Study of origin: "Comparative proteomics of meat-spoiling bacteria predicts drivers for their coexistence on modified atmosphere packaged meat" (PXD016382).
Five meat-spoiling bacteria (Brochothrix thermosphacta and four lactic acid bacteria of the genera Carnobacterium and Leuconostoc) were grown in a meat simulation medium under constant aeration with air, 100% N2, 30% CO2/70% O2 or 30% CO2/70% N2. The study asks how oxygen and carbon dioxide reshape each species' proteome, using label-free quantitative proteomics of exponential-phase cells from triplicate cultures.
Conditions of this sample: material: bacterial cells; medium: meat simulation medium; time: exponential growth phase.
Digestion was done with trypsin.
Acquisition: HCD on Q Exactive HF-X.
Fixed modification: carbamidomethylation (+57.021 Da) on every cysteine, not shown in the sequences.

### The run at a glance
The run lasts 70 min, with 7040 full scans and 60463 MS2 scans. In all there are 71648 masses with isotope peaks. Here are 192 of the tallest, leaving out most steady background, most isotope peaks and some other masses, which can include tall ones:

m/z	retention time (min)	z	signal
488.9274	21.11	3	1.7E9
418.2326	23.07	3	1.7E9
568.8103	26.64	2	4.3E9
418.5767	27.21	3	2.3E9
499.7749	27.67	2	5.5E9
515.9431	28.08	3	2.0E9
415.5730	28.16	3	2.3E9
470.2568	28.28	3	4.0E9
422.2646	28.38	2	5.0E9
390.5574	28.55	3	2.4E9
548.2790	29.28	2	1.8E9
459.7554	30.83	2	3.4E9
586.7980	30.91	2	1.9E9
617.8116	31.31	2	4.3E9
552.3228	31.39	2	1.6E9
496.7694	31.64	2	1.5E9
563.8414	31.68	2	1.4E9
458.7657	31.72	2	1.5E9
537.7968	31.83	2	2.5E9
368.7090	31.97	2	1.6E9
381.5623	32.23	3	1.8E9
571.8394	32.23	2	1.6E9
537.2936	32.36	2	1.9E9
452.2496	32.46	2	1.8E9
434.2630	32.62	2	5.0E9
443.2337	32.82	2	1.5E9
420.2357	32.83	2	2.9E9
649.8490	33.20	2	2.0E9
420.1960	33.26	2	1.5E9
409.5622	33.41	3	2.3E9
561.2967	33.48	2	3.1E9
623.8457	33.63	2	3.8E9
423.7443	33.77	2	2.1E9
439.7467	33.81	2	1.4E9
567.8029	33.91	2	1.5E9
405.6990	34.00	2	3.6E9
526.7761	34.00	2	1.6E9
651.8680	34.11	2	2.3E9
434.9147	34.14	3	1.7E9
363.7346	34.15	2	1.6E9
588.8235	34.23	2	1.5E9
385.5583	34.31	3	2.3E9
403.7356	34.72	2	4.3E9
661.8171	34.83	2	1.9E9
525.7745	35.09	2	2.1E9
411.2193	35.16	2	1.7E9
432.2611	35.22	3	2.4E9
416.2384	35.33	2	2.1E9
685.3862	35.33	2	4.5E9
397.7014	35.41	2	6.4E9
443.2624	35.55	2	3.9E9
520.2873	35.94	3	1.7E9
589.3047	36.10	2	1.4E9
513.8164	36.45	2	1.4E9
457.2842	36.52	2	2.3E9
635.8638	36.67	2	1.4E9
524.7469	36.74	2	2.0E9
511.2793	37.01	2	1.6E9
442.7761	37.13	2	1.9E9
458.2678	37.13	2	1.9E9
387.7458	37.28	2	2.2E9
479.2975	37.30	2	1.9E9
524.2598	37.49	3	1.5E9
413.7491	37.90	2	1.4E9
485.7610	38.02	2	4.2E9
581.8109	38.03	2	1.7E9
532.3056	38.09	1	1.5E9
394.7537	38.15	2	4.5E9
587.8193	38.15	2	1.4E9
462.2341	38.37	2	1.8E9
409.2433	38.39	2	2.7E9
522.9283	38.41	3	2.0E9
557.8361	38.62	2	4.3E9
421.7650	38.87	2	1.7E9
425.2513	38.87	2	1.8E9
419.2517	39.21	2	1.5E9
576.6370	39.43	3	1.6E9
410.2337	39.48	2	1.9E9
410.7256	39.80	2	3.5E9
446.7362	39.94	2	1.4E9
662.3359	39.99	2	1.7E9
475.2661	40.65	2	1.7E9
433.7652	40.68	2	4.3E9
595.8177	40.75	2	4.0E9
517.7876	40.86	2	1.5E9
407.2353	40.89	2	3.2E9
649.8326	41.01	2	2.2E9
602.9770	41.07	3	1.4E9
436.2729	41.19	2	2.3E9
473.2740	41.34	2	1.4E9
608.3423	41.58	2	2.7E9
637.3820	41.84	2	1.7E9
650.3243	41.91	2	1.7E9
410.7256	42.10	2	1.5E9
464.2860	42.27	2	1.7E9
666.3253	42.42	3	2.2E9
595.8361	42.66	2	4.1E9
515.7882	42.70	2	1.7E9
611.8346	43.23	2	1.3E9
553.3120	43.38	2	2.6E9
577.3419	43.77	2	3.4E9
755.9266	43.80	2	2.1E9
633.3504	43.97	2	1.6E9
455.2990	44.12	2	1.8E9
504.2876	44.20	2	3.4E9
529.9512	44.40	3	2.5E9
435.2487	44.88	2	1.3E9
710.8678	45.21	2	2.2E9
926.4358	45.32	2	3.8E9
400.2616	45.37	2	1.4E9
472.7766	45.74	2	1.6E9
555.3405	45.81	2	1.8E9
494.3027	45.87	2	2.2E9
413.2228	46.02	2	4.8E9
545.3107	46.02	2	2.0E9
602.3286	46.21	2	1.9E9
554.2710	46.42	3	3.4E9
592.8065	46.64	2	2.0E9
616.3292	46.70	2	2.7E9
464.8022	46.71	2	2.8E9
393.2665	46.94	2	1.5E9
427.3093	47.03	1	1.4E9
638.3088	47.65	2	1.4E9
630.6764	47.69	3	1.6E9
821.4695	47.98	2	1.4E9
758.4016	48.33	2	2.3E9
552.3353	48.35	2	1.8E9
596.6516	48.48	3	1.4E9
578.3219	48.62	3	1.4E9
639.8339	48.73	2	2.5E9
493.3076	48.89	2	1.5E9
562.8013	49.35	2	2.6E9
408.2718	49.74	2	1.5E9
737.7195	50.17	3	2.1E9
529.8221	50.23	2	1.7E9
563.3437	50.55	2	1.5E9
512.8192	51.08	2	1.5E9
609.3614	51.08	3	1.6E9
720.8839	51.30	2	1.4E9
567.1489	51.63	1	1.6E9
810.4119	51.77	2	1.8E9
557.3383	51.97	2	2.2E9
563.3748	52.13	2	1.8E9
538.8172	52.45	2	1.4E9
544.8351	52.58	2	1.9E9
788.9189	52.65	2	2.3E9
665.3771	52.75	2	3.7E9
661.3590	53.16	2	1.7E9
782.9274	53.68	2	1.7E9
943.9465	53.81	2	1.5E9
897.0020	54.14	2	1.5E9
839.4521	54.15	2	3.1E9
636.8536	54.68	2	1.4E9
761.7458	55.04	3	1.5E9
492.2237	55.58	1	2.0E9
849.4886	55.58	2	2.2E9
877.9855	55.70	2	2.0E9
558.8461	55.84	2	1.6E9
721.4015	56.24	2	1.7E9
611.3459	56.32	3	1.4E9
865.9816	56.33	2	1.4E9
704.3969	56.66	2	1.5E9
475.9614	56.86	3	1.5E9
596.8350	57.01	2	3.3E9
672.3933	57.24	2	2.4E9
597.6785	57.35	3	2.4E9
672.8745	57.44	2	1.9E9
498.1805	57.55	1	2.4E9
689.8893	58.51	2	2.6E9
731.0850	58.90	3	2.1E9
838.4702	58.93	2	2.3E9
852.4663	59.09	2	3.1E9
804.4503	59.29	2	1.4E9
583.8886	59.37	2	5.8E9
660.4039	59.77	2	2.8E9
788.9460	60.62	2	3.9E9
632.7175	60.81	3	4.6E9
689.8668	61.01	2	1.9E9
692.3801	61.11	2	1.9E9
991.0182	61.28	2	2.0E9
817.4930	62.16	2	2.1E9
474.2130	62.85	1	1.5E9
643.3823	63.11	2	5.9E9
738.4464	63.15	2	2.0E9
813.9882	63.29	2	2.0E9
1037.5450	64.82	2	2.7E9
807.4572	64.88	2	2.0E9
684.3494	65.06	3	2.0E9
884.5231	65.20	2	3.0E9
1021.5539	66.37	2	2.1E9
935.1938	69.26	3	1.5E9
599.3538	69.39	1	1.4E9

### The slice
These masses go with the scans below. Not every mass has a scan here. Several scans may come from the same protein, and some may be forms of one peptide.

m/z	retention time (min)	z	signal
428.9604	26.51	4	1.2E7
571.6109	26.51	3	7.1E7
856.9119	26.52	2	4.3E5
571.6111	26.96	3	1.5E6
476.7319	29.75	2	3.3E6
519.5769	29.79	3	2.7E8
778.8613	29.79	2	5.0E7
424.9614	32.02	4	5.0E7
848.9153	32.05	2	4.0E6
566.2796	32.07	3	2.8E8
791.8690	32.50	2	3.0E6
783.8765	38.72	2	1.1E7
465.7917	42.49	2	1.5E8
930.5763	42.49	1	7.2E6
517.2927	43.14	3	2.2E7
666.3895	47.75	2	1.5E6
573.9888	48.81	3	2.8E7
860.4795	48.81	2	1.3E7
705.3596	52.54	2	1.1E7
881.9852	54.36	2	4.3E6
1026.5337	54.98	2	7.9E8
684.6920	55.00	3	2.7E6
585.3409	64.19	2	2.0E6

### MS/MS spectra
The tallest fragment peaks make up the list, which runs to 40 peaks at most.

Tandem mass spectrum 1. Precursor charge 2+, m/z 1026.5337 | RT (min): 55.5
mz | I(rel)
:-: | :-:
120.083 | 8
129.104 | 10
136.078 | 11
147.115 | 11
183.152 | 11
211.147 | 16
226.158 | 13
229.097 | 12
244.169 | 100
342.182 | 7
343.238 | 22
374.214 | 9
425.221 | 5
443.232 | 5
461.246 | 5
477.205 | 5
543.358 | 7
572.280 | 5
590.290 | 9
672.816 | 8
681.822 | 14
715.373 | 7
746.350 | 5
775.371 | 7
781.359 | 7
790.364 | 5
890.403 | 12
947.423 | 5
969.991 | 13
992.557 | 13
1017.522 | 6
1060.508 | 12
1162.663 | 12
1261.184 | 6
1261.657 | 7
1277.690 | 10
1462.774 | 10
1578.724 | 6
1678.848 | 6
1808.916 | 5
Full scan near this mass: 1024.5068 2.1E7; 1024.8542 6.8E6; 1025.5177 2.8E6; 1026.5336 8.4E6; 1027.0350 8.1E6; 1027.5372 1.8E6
Ranked matches:
1. LPYSEGQDGISNTFSIVPK	0.99
Source protein: Formate acetyltransferase (pflB, A0A2X0QM41)
What each peak is:
Imm-F	120.083
y(1)-H2O	129.104
Imm-Y	136.078
y(1)	147.115
a(2)	183.152
b(2)	211.147
y(2)-H2O	226.158
y(2)	244.169
y(3)	343.238
b(3)	374.214
b(4)-H2O	443.232
b(4)	461.246
internal-PYSE	477.205
y(5)	543.358
b(5)-H2O	572.280
b(5)	590.290
b(7)	775.371
b(8)	890.403
b(9)	947.423
y(18) 2+	969.991
y(9)	992.557
prec-H2O 2+	1017.522
b(10)	1060.508
y(11)	1162.663
y(12)	1277.690
y(14)	1462.774
b(15)-H2O	1578.724
y(16)	1678.848

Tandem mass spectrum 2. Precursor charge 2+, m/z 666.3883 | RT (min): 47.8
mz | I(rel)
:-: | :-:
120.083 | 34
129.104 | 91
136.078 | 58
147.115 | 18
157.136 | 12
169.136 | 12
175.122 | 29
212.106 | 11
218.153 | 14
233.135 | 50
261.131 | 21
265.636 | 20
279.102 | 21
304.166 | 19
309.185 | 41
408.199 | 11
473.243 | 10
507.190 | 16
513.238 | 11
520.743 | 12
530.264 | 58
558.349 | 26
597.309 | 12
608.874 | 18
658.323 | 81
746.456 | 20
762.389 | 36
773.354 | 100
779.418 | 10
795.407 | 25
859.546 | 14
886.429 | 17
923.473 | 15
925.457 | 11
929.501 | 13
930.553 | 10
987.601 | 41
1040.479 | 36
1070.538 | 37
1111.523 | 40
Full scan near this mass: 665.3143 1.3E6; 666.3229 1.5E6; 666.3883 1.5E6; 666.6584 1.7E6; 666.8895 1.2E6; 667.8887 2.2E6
Ranked matches:
1. DTKGALASLASVAK	0.90
Source protein: Formate acetyltransferase (pflB, A0A2X0QM41)
What each peak is:
y(1)-H2O	129.104
y(1)	147.115
y(2)	218.153
b(5)	473.243
y(12) 2+	558.349
y(13) 2+	608.874
y(8)	746.456
y(11)	987.601
Probably co-isolated: KGFAEASAYDAIDGAPEER/3 at m/z 666.32, with y(1) 175.122, y(2) 304.166, y(4) 530.264, y(6) 658.323, b(8) 762.389, y(7) 773.354, b(9) 925.457, b(10) 1040.479, b(11) 1111.523

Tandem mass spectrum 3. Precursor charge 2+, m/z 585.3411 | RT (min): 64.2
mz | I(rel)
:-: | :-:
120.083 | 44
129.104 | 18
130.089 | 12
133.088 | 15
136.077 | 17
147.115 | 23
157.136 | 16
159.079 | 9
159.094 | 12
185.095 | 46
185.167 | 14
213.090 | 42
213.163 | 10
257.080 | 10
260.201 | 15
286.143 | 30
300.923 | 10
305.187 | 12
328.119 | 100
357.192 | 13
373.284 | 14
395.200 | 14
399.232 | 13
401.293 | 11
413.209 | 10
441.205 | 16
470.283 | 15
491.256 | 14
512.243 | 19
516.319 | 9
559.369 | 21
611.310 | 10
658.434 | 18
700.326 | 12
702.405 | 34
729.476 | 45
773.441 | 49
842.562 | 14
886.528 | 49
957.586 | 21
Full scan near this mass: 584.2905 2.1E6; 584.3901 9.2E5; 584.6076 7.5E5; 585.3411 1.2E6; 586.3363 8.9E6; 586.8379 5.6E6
Ranked matches:
1. (+26.02)-ADDIAVWLLK	0.85
Source protein: Formate acetyltransferase (pflB, A0A2X0QM41)
What each peak is:
y(1)-H2O	129.104
y(1)-NH3	130.089
y(1)	147.115
Imm-W	159.094
a(2)	185.095
b(2)	213.090
y(2)	260.201
b(3)	328.119
y(3)	373.284
internal-DIAV	399.232
a(4)	413.209
b(4)	441.205
internal-IAVW	470.283
b(5)	512.243
y(4)	559.369
b(6)	611.310
y(5)	658.434
y(6)	729.476
y(7)	842.562
y(8)	957.586

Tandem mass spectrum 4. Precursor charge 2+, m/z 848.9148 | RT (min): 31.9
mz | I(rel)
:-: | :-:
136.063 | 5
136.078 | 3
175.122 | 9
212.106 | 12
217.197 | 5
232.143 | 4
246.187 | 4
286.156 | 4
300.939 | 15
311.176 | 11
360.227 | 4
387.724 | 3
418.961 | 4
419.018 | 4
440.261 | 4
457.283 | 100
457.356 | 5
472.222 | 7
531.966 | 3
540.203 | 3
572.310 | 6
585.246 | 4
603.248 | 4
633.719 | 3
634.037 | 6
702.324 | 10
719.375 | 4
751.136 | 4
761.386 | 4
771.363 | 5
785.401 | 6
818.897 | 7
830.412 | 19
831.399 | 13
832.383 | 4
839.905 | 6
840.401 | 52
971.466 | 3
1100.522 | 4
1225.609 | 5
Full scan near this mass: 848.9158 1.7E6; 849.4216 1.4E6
Ranked matches:
1. REGEAFAPGANPMHGR	0.90
Source protein: Formate acetyltransferase (pflB, A0A2X0QM41)
What each peak is:
y(1)	175.122
y(2)	232.143
b(2)	286.156
b(4)	472.222
prec-H2O 2+	839.905
prec-NH3 2+	840.401
b(11)	1100.522
y(12)	1225.609

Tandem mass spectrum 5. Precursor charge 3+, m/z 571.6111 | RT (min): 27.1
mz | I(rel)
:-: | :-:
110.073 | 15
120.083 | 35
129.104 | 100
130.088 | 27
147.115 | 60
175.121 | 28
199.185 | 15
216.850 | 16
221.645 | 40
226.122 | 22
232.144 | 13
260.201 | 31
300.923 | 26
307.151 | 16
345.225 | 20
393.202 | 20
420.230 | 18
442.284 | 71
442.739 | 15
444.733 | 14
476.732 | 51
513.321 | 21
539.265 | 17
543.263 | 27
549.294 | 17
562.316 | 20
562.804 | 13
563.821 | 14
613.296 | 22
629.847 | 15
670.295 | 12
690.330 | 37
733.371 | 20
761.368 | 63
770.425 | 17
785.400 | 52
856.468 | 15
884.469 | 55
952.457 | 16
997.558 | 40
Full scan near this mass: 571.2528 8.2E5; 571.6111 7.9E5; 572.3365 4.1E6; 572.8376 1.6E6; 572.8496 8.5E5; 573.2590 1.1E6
Ranked matches:
1. REGEAFAPGANPM(+15.99)HGR	0.90
Source protein: Formate acetyltransferase (pflB, A0A2X0QM41)
What each peak is:
Imm-H	110.073
Imm-F	120.083
y(1)	175.121
internal-APG	226.122
y(2)	232.144
y(5) 2+	307.151
y(9)-CH4SO 2+	444.733
y(9) 2+	476.732
b(5)	543.263
y(5)-CH4SO	549.294
y(5)	613.296
b(6)	690.330
a(7)	733.371
b(7)	761.368
y(9)	952.457

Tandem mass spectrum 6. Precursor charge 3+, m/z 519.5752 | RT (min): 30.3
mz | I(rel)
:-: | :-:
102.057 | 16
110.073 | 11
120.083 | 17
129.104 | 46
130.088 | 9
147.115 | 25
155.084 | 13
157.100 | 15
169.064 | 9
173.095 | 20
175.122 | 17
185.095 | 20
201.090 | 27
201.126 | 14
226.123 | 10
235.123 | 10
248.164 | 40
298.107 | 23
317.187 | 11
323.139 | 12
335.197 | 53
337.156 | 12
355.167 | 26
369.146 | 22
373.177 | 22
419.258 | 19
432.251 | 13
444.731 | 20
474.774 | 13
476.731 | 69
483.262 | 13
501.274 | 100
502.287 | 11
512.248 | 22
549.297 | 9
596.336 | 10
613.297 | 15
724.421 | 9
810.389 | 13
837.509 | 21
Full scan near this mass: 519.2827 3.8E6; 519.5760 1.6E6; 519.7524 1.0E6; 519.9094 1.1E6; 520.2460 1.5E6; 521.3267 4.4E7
Against scan 5, the neutral mass is about 156.11 Da lighter. The peaks in common include scan 5's y(1), y(5) and y(9) 2+.
Ranked matches:
1. EGEAFAPGANPM(+15.99)HGR	0.90
Source protein: Formate acetyltransferase (pflB, A0A2X0QM41)
What each peak is:
a(1)	102.057
Imm-H	110.073
Imm-F	120.083
b(2)-H2O	169.064
y(1)	175.122
b(3)-H2O	298.107
b(4)-H2O	369.146
y(9) 2+	476.731
y(10) 2+	512.248
y(5)	613.297

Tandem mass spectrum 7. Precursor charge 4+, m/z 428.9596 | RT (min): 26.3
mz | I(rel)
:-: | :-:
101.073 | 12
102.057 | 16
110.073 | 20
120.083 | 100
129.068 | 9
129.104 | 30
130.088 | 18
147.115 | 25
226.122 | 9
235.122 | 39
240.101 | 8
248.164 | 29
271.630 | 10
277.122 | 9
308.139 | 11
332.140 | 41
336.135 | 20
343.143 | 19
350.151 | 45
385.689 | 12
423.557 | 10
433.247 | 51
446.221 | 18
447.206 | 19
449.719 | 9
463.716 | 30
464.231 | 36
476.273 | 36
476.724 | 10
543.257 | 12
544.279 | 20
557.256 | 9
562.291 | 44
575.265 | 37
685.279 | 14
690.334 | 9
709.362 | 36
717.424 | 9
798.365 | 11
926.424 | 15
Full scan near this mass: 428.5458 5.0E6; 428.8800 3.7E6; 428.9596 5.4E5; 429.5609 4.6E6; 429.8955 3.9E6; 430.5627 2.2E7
Same neutral mass as scan 5, in a different charge state. The peaks in common include scan 5's b(5), b(6) and y(9) 2+.
Ranked matches:
1. REGEAFAPGANPM(+15.99)HGR	0.90
Source protein: Formate acetyltransferase (pflB, A0A2X0QM41)
What each peak is:
Imm-H	110.073
Imm-F	120.083
y(9) 2+	476.724
b(5)	543.257
b(6)	690.334
y(7)	798.365

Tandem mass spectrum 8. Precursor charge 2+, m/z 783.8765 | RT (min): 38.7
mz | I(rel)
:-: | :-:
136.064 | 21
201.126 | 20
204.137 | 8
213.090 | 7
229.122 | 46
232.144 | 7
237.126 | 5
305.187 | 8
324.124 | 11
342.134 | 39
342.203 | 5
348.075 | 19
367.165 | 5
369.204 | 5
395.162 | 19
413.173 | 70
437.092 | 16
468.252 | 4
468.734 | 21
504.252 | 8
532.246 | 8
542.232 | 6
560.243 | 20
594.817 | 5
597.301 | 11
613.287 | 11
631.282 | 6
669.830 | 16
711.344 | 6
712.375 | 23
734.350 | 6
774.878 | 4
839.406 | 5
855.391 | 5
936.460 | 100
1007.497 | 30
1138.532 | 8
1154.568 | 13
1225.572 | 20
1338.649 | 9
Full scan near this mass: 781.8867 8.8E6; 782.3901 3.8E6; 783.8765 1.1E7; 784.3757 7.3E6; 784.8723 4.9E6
Ranked matches:
1. (+26.02)-EGEAFAPGANPMHGR	0.85
Source protein: Formate acetyltransferase (pflB, A0A2X0QM41)
What each peak is:
b(2)	213.090
y(2)	232.144
b(3)-H2O	324.124
b(3)	342.134
y(3)	369.204
b(4)-H2O	395.162
b(4)	413.173
y(9) 2+	468.734
y(10) 2+	504.252
a(5)	532.246
b(5)-H2O	542.232
b(5)	560.243
y(5)	597.301
b(6)	631.282
y(6)	711.344
y(8)	839.406
y(9)	936.460
y(10)	1007.497
y(11)	1154.568

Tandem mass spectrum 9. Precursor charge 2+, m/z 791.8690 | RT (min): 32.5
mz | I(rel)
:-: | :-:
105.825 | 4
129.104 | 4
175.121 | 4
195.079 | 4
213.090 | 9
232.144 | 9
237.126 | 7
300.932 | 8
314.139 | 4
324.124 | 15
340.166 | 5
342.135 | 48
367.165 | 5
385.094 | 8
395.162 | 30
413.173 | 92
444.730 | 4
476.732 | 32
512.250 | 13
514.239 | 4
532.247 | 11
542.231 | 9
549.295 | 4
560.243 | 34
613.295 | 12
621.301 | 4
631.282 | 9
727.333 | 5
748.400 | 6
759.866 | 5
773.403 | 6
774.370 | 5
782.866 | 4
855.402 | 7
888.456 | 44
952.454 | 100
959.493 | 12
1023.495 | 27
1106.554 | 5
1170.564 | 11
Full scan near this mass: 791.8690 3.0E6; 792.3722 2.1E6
Against scan 8, this peptide measures about 15.99 Da heavier. Shared peaks include that scan's b(2), b(3), b(4), b(5), b(6) and y(2). Moved by the same mass, divided by the ion's charge: scan 8's y(5) to 613.295, y(8) to 855.402, y(9) to 952.454, y(9) 2+ to 476.732, y(10) to 1023.495.
Ranked matches:
1. (+26.02)-EGEAFAPGANPM(+15.99)HGR	0.80
Source protein: Formate acetyltransferase (pflB, A0A2X0QM41), if the peptide is right
What each peak is:
y(1)	175.121
b(2)-H2O	195.079
b(2)	213.090
y(2)	232.144
a(3)	314.139
b(3)-H2O	324.124
internal-PGAN	340.166
b(3)	342.135
b(4)-H2O	395.162
b(4)	413.173
y(9)-CH4SO 2+	444.730
y(9) 2+	476.732
y(10) 2+	512.250
a(5)	532.247
b(5)-H2O	542.231
y(5)-CH4SO	549.295
b(5)	560.243
y(5)	613.295
y(12) 2+	621.301
b(6)	631.282
prec-CH4SO 2+	759.866
prec-H2O 2+	782.866
y(8)	855.402
y(9)-CH4SO	888.456
y(9)	952.454
y(10)-CH4SO	959.493
y(10)	1023.495
y(11)	1170.564

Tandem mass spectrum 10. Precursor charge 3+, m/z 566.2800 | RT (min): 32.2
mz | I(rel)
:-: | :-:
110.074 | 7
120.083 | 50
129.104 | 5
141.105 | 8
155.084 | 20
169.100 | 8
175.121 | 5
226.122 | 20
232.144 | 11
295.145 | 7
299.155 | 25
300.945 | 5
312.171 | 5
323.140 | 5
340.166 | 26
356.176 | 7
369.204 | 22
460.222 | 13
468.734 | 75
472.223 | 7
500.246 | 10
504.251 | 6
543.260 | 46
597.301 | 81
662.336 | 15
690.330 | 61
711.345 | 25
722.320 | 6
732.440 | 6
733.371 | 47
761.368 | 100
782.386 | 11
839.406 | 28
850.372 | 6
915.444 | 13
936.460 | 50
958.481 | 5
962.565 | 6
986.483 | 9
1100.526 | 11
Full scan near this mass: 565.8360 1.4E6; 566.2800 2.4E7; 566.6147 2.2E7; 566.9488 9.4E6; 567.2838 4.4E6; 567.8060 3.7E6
Same neutral mass as scan 4, in a different charge state and at about the same time. Recurring here: scan 4's b(4), b(11), y(1) and y(2).
Ranked matches:
1. REGEAFAPGANPMHGR	0.99
Source protein: Formate acetyltransferase (pflB, A0A2X0QM41)
What each peak is:
Imm-H	110.074
Imm-F	120.083
internal-AP-CO	141.105
internal-PG	155.084
internal-AP	169.100
y(1)	175.121
internal-APG	226.122
y(2)	232.144
y(5) 2+	299.155
internal-PGAN	340.166
y(6) 2+	356.176
y(3)	369.204
y(9)-NH3 2+	460.222
y(9) 2+	468.734
b(4)	472.223
y(4)	500.246
y(10) 2+	504.251
b(5)	543.260
y(5)	597.301
a(6)	662.336
b(6)	690.330
y(6)	711.345
a(7)	733.371
b(7)	761.368
y(7)	782.386
y(8)	839.406
b(9)	915.444
y(9)	936.460
a(10)	958.481
b(10)	986.483
b(11)	1100.526

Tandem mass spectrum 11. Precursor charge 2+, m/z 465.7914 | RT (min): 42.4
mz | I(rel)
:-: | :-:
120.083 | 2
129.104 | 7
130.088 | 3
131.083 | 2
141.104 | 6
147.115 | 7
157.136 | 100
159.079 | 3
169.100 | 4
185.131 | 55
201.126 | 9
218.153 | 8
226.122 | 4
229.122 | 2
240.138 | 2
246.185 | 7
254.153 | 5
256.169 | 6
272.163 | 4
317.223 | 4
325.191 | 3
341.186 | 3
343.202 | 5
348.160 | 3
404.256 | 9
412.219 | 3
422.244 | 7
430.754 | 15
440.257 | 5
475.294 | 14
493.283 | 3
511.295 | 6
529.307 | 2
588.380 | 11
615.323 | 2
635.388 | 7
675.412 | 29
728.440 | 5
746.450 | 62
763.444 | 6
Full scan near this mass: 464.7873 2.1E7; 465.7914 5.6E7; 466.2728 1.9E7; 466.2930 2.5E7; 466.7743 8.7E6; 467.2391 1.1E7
Relative to scan 2, the neutral mass is about 401.19 Da lighter. Recurring here: that scan's y(1), y(2) and y(8).
Ranked matches:
1. ALASLASVAK	0.99
Source protein: Formate acetyltransferase (pflB, A0A2X0QM41)
What each peak is:
y(1)-H2O	129.104
y(1)-NH3	130.088
internal-AS-CO	131.083
y(1)	147.115
a(2)	157.136
internal-AS	159.079
b(2)	185.131
y(2)-NH3	201.126
y(2)	218.153
internal-LAS-H2O	254.153
b(3)	256.169
internal-LAS	272.163
y(3)	317.223
b(4)-H2O	325.191
b(4)	343.202
y(4)	404.256
y(5)	475.294
y(6)	588.380
y(7)	675.412
y(8)-H2O	728.440
y(8)	746.450

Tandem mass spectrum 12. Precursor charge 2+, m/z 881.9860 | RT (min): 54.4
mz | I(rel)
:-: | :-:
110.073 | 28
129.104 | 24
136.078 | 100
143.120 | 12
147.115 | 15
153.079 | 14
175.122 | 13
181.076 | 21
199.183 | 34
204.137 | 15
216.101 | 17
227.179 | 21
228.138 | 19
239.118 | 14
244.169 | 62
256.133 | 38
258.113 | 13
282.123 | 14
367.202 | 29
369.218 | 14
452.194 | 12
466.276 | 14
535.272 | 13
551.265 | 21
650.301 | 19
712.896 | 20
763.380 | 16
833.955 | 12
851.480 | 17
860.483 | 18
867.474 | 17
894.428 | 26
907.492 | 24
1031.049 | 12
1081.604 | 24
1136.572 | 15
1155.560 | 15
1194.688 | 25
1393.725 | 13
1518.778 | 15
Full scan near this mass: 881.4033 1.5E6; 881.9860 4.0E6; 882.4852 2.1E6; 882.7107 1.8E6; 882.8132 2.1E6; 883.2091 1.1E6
Ranked matches:
1. (+43.01)-HTTSVLTITSNVVYGK	0.40
Source protein: Formate acetyltransferase (pflB, A0A2X0QM41), if the peptide is right
What each peak is:
Imm-H	110.073
y(1)-H2O	129.104
Imm-Y	136.078
y(1)	147.115
a(1)	153.079
b(1)	181.076
y(2)	204.137
b(2)	282.123
y(3)	367.202
b(4)-H2O	452.194
y(4)	466.276
b(5)-H2O	551.265
y(8)	867.474
y(10)	1081.604
y(11)	1194.688

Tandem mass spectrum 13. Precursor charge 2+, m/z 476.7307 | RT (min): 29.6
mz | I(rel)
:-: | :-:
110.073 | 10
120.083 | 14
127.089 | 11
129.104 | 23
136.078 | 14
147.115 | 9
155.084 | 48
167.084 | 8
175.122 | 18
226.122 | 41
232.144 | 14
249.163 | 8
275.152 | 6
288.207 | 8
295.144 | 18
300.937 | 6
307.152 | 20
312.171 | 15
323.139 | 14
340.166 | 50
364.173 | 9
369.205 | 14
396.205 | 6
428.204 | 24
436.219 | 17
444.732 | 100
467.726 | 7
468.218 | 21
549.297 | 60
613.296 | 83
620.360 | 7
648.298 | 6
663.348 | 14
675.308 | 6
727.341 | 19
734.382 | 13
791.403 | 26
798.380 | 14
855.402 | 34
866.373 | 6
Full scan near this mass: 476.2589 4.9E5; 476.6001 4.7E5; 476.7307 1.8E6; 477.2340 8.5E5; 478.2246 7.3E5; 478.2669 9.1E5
Relative to scan 5, the neutral mass is about 760.36 Da lighter. Shared peaks include scan 5's y(1), y(2), y(5) and y(5) 2+.
Ranked matches:
1. PGANPM(+15.99)HGR	0.95
2. PGANP(+15.99)MHGR	0.05
Positional isomers that this scan does not fully resolve.
Source protein: Formate acetyltransferase (pflB, A0A2X0QM41)
What each peak is under the best match:
Imm-H	110.073
a(2)	127.089
b(2)	155.084
y(1)	175.122
b(3)	226.122
y(2)	232.144
y(5)-CH4SO 2+	275.152
y(5) 2+	307.152
a(4)	312.171
b(4)-NH3	323.139
b(4)	340.166
y(6) 2+	364.173
y(3)	369.205
y(8)-CH4SO 2+	396.205
y(8) 2+	428.204
prec-CH4SO 2+	444.732
prec-H2O 2+	467.726
prec-NH3 2+	468.218
y(5)-CH4SO	549.297
y(5)	613.296
y(6)	727.341
y(7)-CH4SO	734.382
y(8)-CH4SO	791.403
y(7)	798.380
y(8)	855.402

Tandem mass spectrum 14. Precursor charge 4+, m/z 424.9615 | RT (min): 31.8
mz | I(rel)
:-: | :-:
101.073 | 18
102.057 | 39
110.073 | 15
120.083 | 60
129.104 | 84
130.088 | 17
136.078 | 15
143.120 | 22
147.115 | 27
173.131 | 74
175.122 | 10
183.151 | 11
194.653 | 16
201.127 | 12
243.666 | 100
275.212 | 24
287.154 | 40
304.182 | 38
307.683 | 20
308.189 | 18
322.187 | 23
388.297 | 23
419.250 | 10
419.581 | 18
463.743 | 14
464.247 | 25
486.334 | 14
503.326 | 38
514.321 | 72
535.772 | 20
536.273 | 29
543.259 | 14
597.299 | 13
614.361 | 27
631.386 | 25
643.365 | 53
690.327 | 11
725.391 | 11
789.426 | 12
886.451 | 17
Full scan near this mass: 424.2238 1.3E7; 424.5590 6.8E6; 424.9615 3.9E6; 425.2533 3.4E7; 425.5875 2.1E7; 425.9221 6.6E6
Same neutral mass as scan 10, at another charge and at about the same time. The peaks in common include scan 10's b(5), b(6), y(1) and y(5).
Ranked matches:
1. REGEAFAPGANPMHGR	0.90
Source protein: Formate acetyltransferase (pflB, A0A2X0QM41)
What each peak is:
Imm-H	110.073
Imm-F	120.083
y(1)	175.122
b(5)	543.259
y(5)	597.299
b(6)	690.327

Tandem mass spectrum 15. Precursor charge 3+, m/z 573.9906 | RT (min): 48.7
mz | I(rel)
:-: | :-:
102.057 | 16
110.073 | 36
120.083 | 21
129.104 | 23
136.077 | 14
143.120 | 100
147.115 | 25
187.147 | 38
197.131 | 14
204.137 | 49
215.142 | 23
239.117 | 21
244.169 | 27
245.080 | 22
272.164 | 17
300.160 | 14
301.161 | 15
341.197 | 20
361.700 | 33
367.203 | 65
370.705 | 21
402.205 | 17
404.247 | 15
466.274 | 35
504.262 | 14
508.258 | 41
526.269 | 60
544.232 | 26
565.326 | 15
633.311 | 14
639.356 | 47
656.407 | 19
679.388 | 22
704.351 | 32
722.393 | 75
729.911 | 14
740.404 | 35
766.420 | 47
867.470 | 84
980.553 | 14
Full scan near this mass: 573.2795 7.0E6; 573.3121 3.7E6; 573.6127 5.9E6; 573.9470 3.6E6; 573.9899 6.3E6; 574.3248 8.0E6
Ranked matches:
1. HTTSVLTITSNVVYGK	0.99
Source protein: Formate acetyltransferase (pflB, A0A2X0QM41)
What each peak is:
Imm-H	110.073
y(1)-H2O	129.104
Imm-Y	136.077
y(1)	147.115
internal-LT-CO	187.147
internal-LT-H2O	197.131
y(2)	204.137
internal-LT	215.142
b(2)	239.117
b(7)-H2O 2+	361.700
y(3)	367.203
b(7) 2+	370.705
internal-TSNV	402.205
y(4)	466.274
b(5)-H2O	508.258
b(5)	526.269
b(6)	639.356
y(6)	679.388
b(7)-H2O	722.393
b(7)	740.404
y(7)	766.420
y(8)	867.470
y(9)	980.553

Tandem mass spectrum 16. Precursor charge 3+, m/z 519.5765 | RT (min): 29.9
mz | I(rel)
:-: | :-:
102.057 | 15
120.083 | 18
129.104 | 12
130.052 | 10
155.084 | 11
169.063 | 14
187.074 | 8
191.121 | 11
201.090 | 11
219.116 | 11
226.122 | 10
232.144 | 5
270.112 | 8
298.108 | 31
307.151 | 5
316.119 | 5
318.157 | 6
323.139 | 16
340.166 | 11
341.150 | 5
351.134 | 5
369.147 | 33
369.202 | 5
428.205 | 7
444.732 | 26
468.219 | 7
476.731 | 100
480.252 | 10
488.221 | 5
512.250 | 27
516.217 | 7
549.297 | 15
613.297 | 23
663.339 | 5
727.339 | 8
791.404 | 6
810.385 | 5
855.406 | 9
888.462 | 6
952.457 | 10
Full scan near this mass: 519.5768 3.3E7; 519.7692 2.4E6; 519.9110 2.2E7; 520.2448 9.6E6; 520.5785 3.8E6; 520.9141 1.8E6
Same precursor as scan 6 and at about the same time. The peaks in common include that scan's y(5), y(9) 2+ and y(10) 2+.
Ranked matches:
1. EGEAFAPGANPM(+15.99)HGR	0.99
Source protein: Formate acetyltransferase (pflB, A0A2X0QM41)
What each peak is:
a(1)	102.057
Imm-F	120.083
internal-PG	155.084
b(2)-H2O	169.063
b(2)	187.074
internal-AF-CO	191.121
internal-EA	201.090
internal-AF	219.116
internal-APG	226.122
y(2)	232.144
b(3)-H2O	298.108
y(5) 2+	307.151
b(3)	316.119
internal-PGAN	340.166
b(4)-H2O	369.147
y(3)	369.202
y(8) 2+	428.205
y(9)-CH4SO 2+	444.732
y(9)-NH3 2+	468.219
y(9) 2+	476.731
y(10)-CH4SO 2+	480.252
y(10) 2+	512.250
b(5)-H2O	516.217
y(5)-CH4SO	549.297
y(5)	613.297
y(6)-CH4SO	663.339
y(6)	727.339
y(8)-CH4SO	791.404
y(8)	855.406
y(9)-CH4SO	888.462
y(9)	952.457

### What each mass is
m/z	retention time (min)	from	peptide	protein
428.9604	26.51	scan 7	REGEAFAPGANPM(+15.99)HGR	pflB
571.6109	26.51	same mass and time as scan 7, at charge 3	REGEAFAPGANPM(+15.99)HGR	pflB
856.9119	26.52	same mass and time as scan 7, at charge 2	REGEAFAPGANPM(+15.99)HGR	pflB
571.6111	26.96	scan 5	REGEAFAPGANPM(+15.99)HGR	pflB
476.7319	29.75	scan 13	PGANPM(+15.99)HGR (site uncertain)	pflB
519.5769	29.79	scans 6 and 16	EGEAFAPGANPM(+15.99)HGR	pflB
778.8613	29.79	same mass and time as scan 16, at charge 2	EGEAFAPGANPM(+15.99)HGR	pflB
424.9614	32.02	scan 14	REGEAFAPGANPMHGR	pflB
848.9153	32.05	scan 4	REGEAFAPGANPMHGR	pflB
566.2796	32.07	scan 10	REGEAFAPGANPMHGR	pflB
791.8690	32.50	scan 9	(+26.02)-EGEAFAPGANPM(+15.99)HGR (uncertain)	pflB, if the peptide is right
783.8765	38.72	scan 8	(+26.02)-EGEAFAPGANPMHGR	pflB
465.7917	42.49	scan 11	ALASLASVAK	pflB
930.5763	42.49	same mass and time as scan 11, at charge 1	ALASLASVAK	pflB
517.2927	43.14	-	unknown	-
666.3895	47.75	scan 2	DTKGALASLASVAK	pflB
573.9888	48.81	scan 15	HTTSVLTITSNVVYGK	pflB
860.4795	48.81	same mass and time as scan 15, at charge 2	HTTSVLTITSNVVYGK	pflB
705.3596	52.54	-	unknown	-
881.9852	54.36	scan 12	(+43.01)-HTTSVLTITSNVVYGK (only a guess)	pflB, if the peptide is right
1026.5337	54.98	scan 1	LPYSEGQDGISNTFSIVPK	pflB
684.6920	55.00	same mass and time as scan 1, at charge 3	LPYSEGQDGISNTFSIVPK	pflB
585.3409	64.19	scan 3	(+26.02)-ADDIAVWLLK	pflB

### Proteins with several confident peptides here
- Scans 1, 2, 3, 4, 5, 6, 7, 8, 10, 11, 13, 14, 15 and 16: 8 peptides of Formate acetyltransferase (pflB, A0A2X0QM41). These scans cover residues 574-583, 600-615 and 625-673 of its 755 residues. Scans 9 and 12 may belong here too.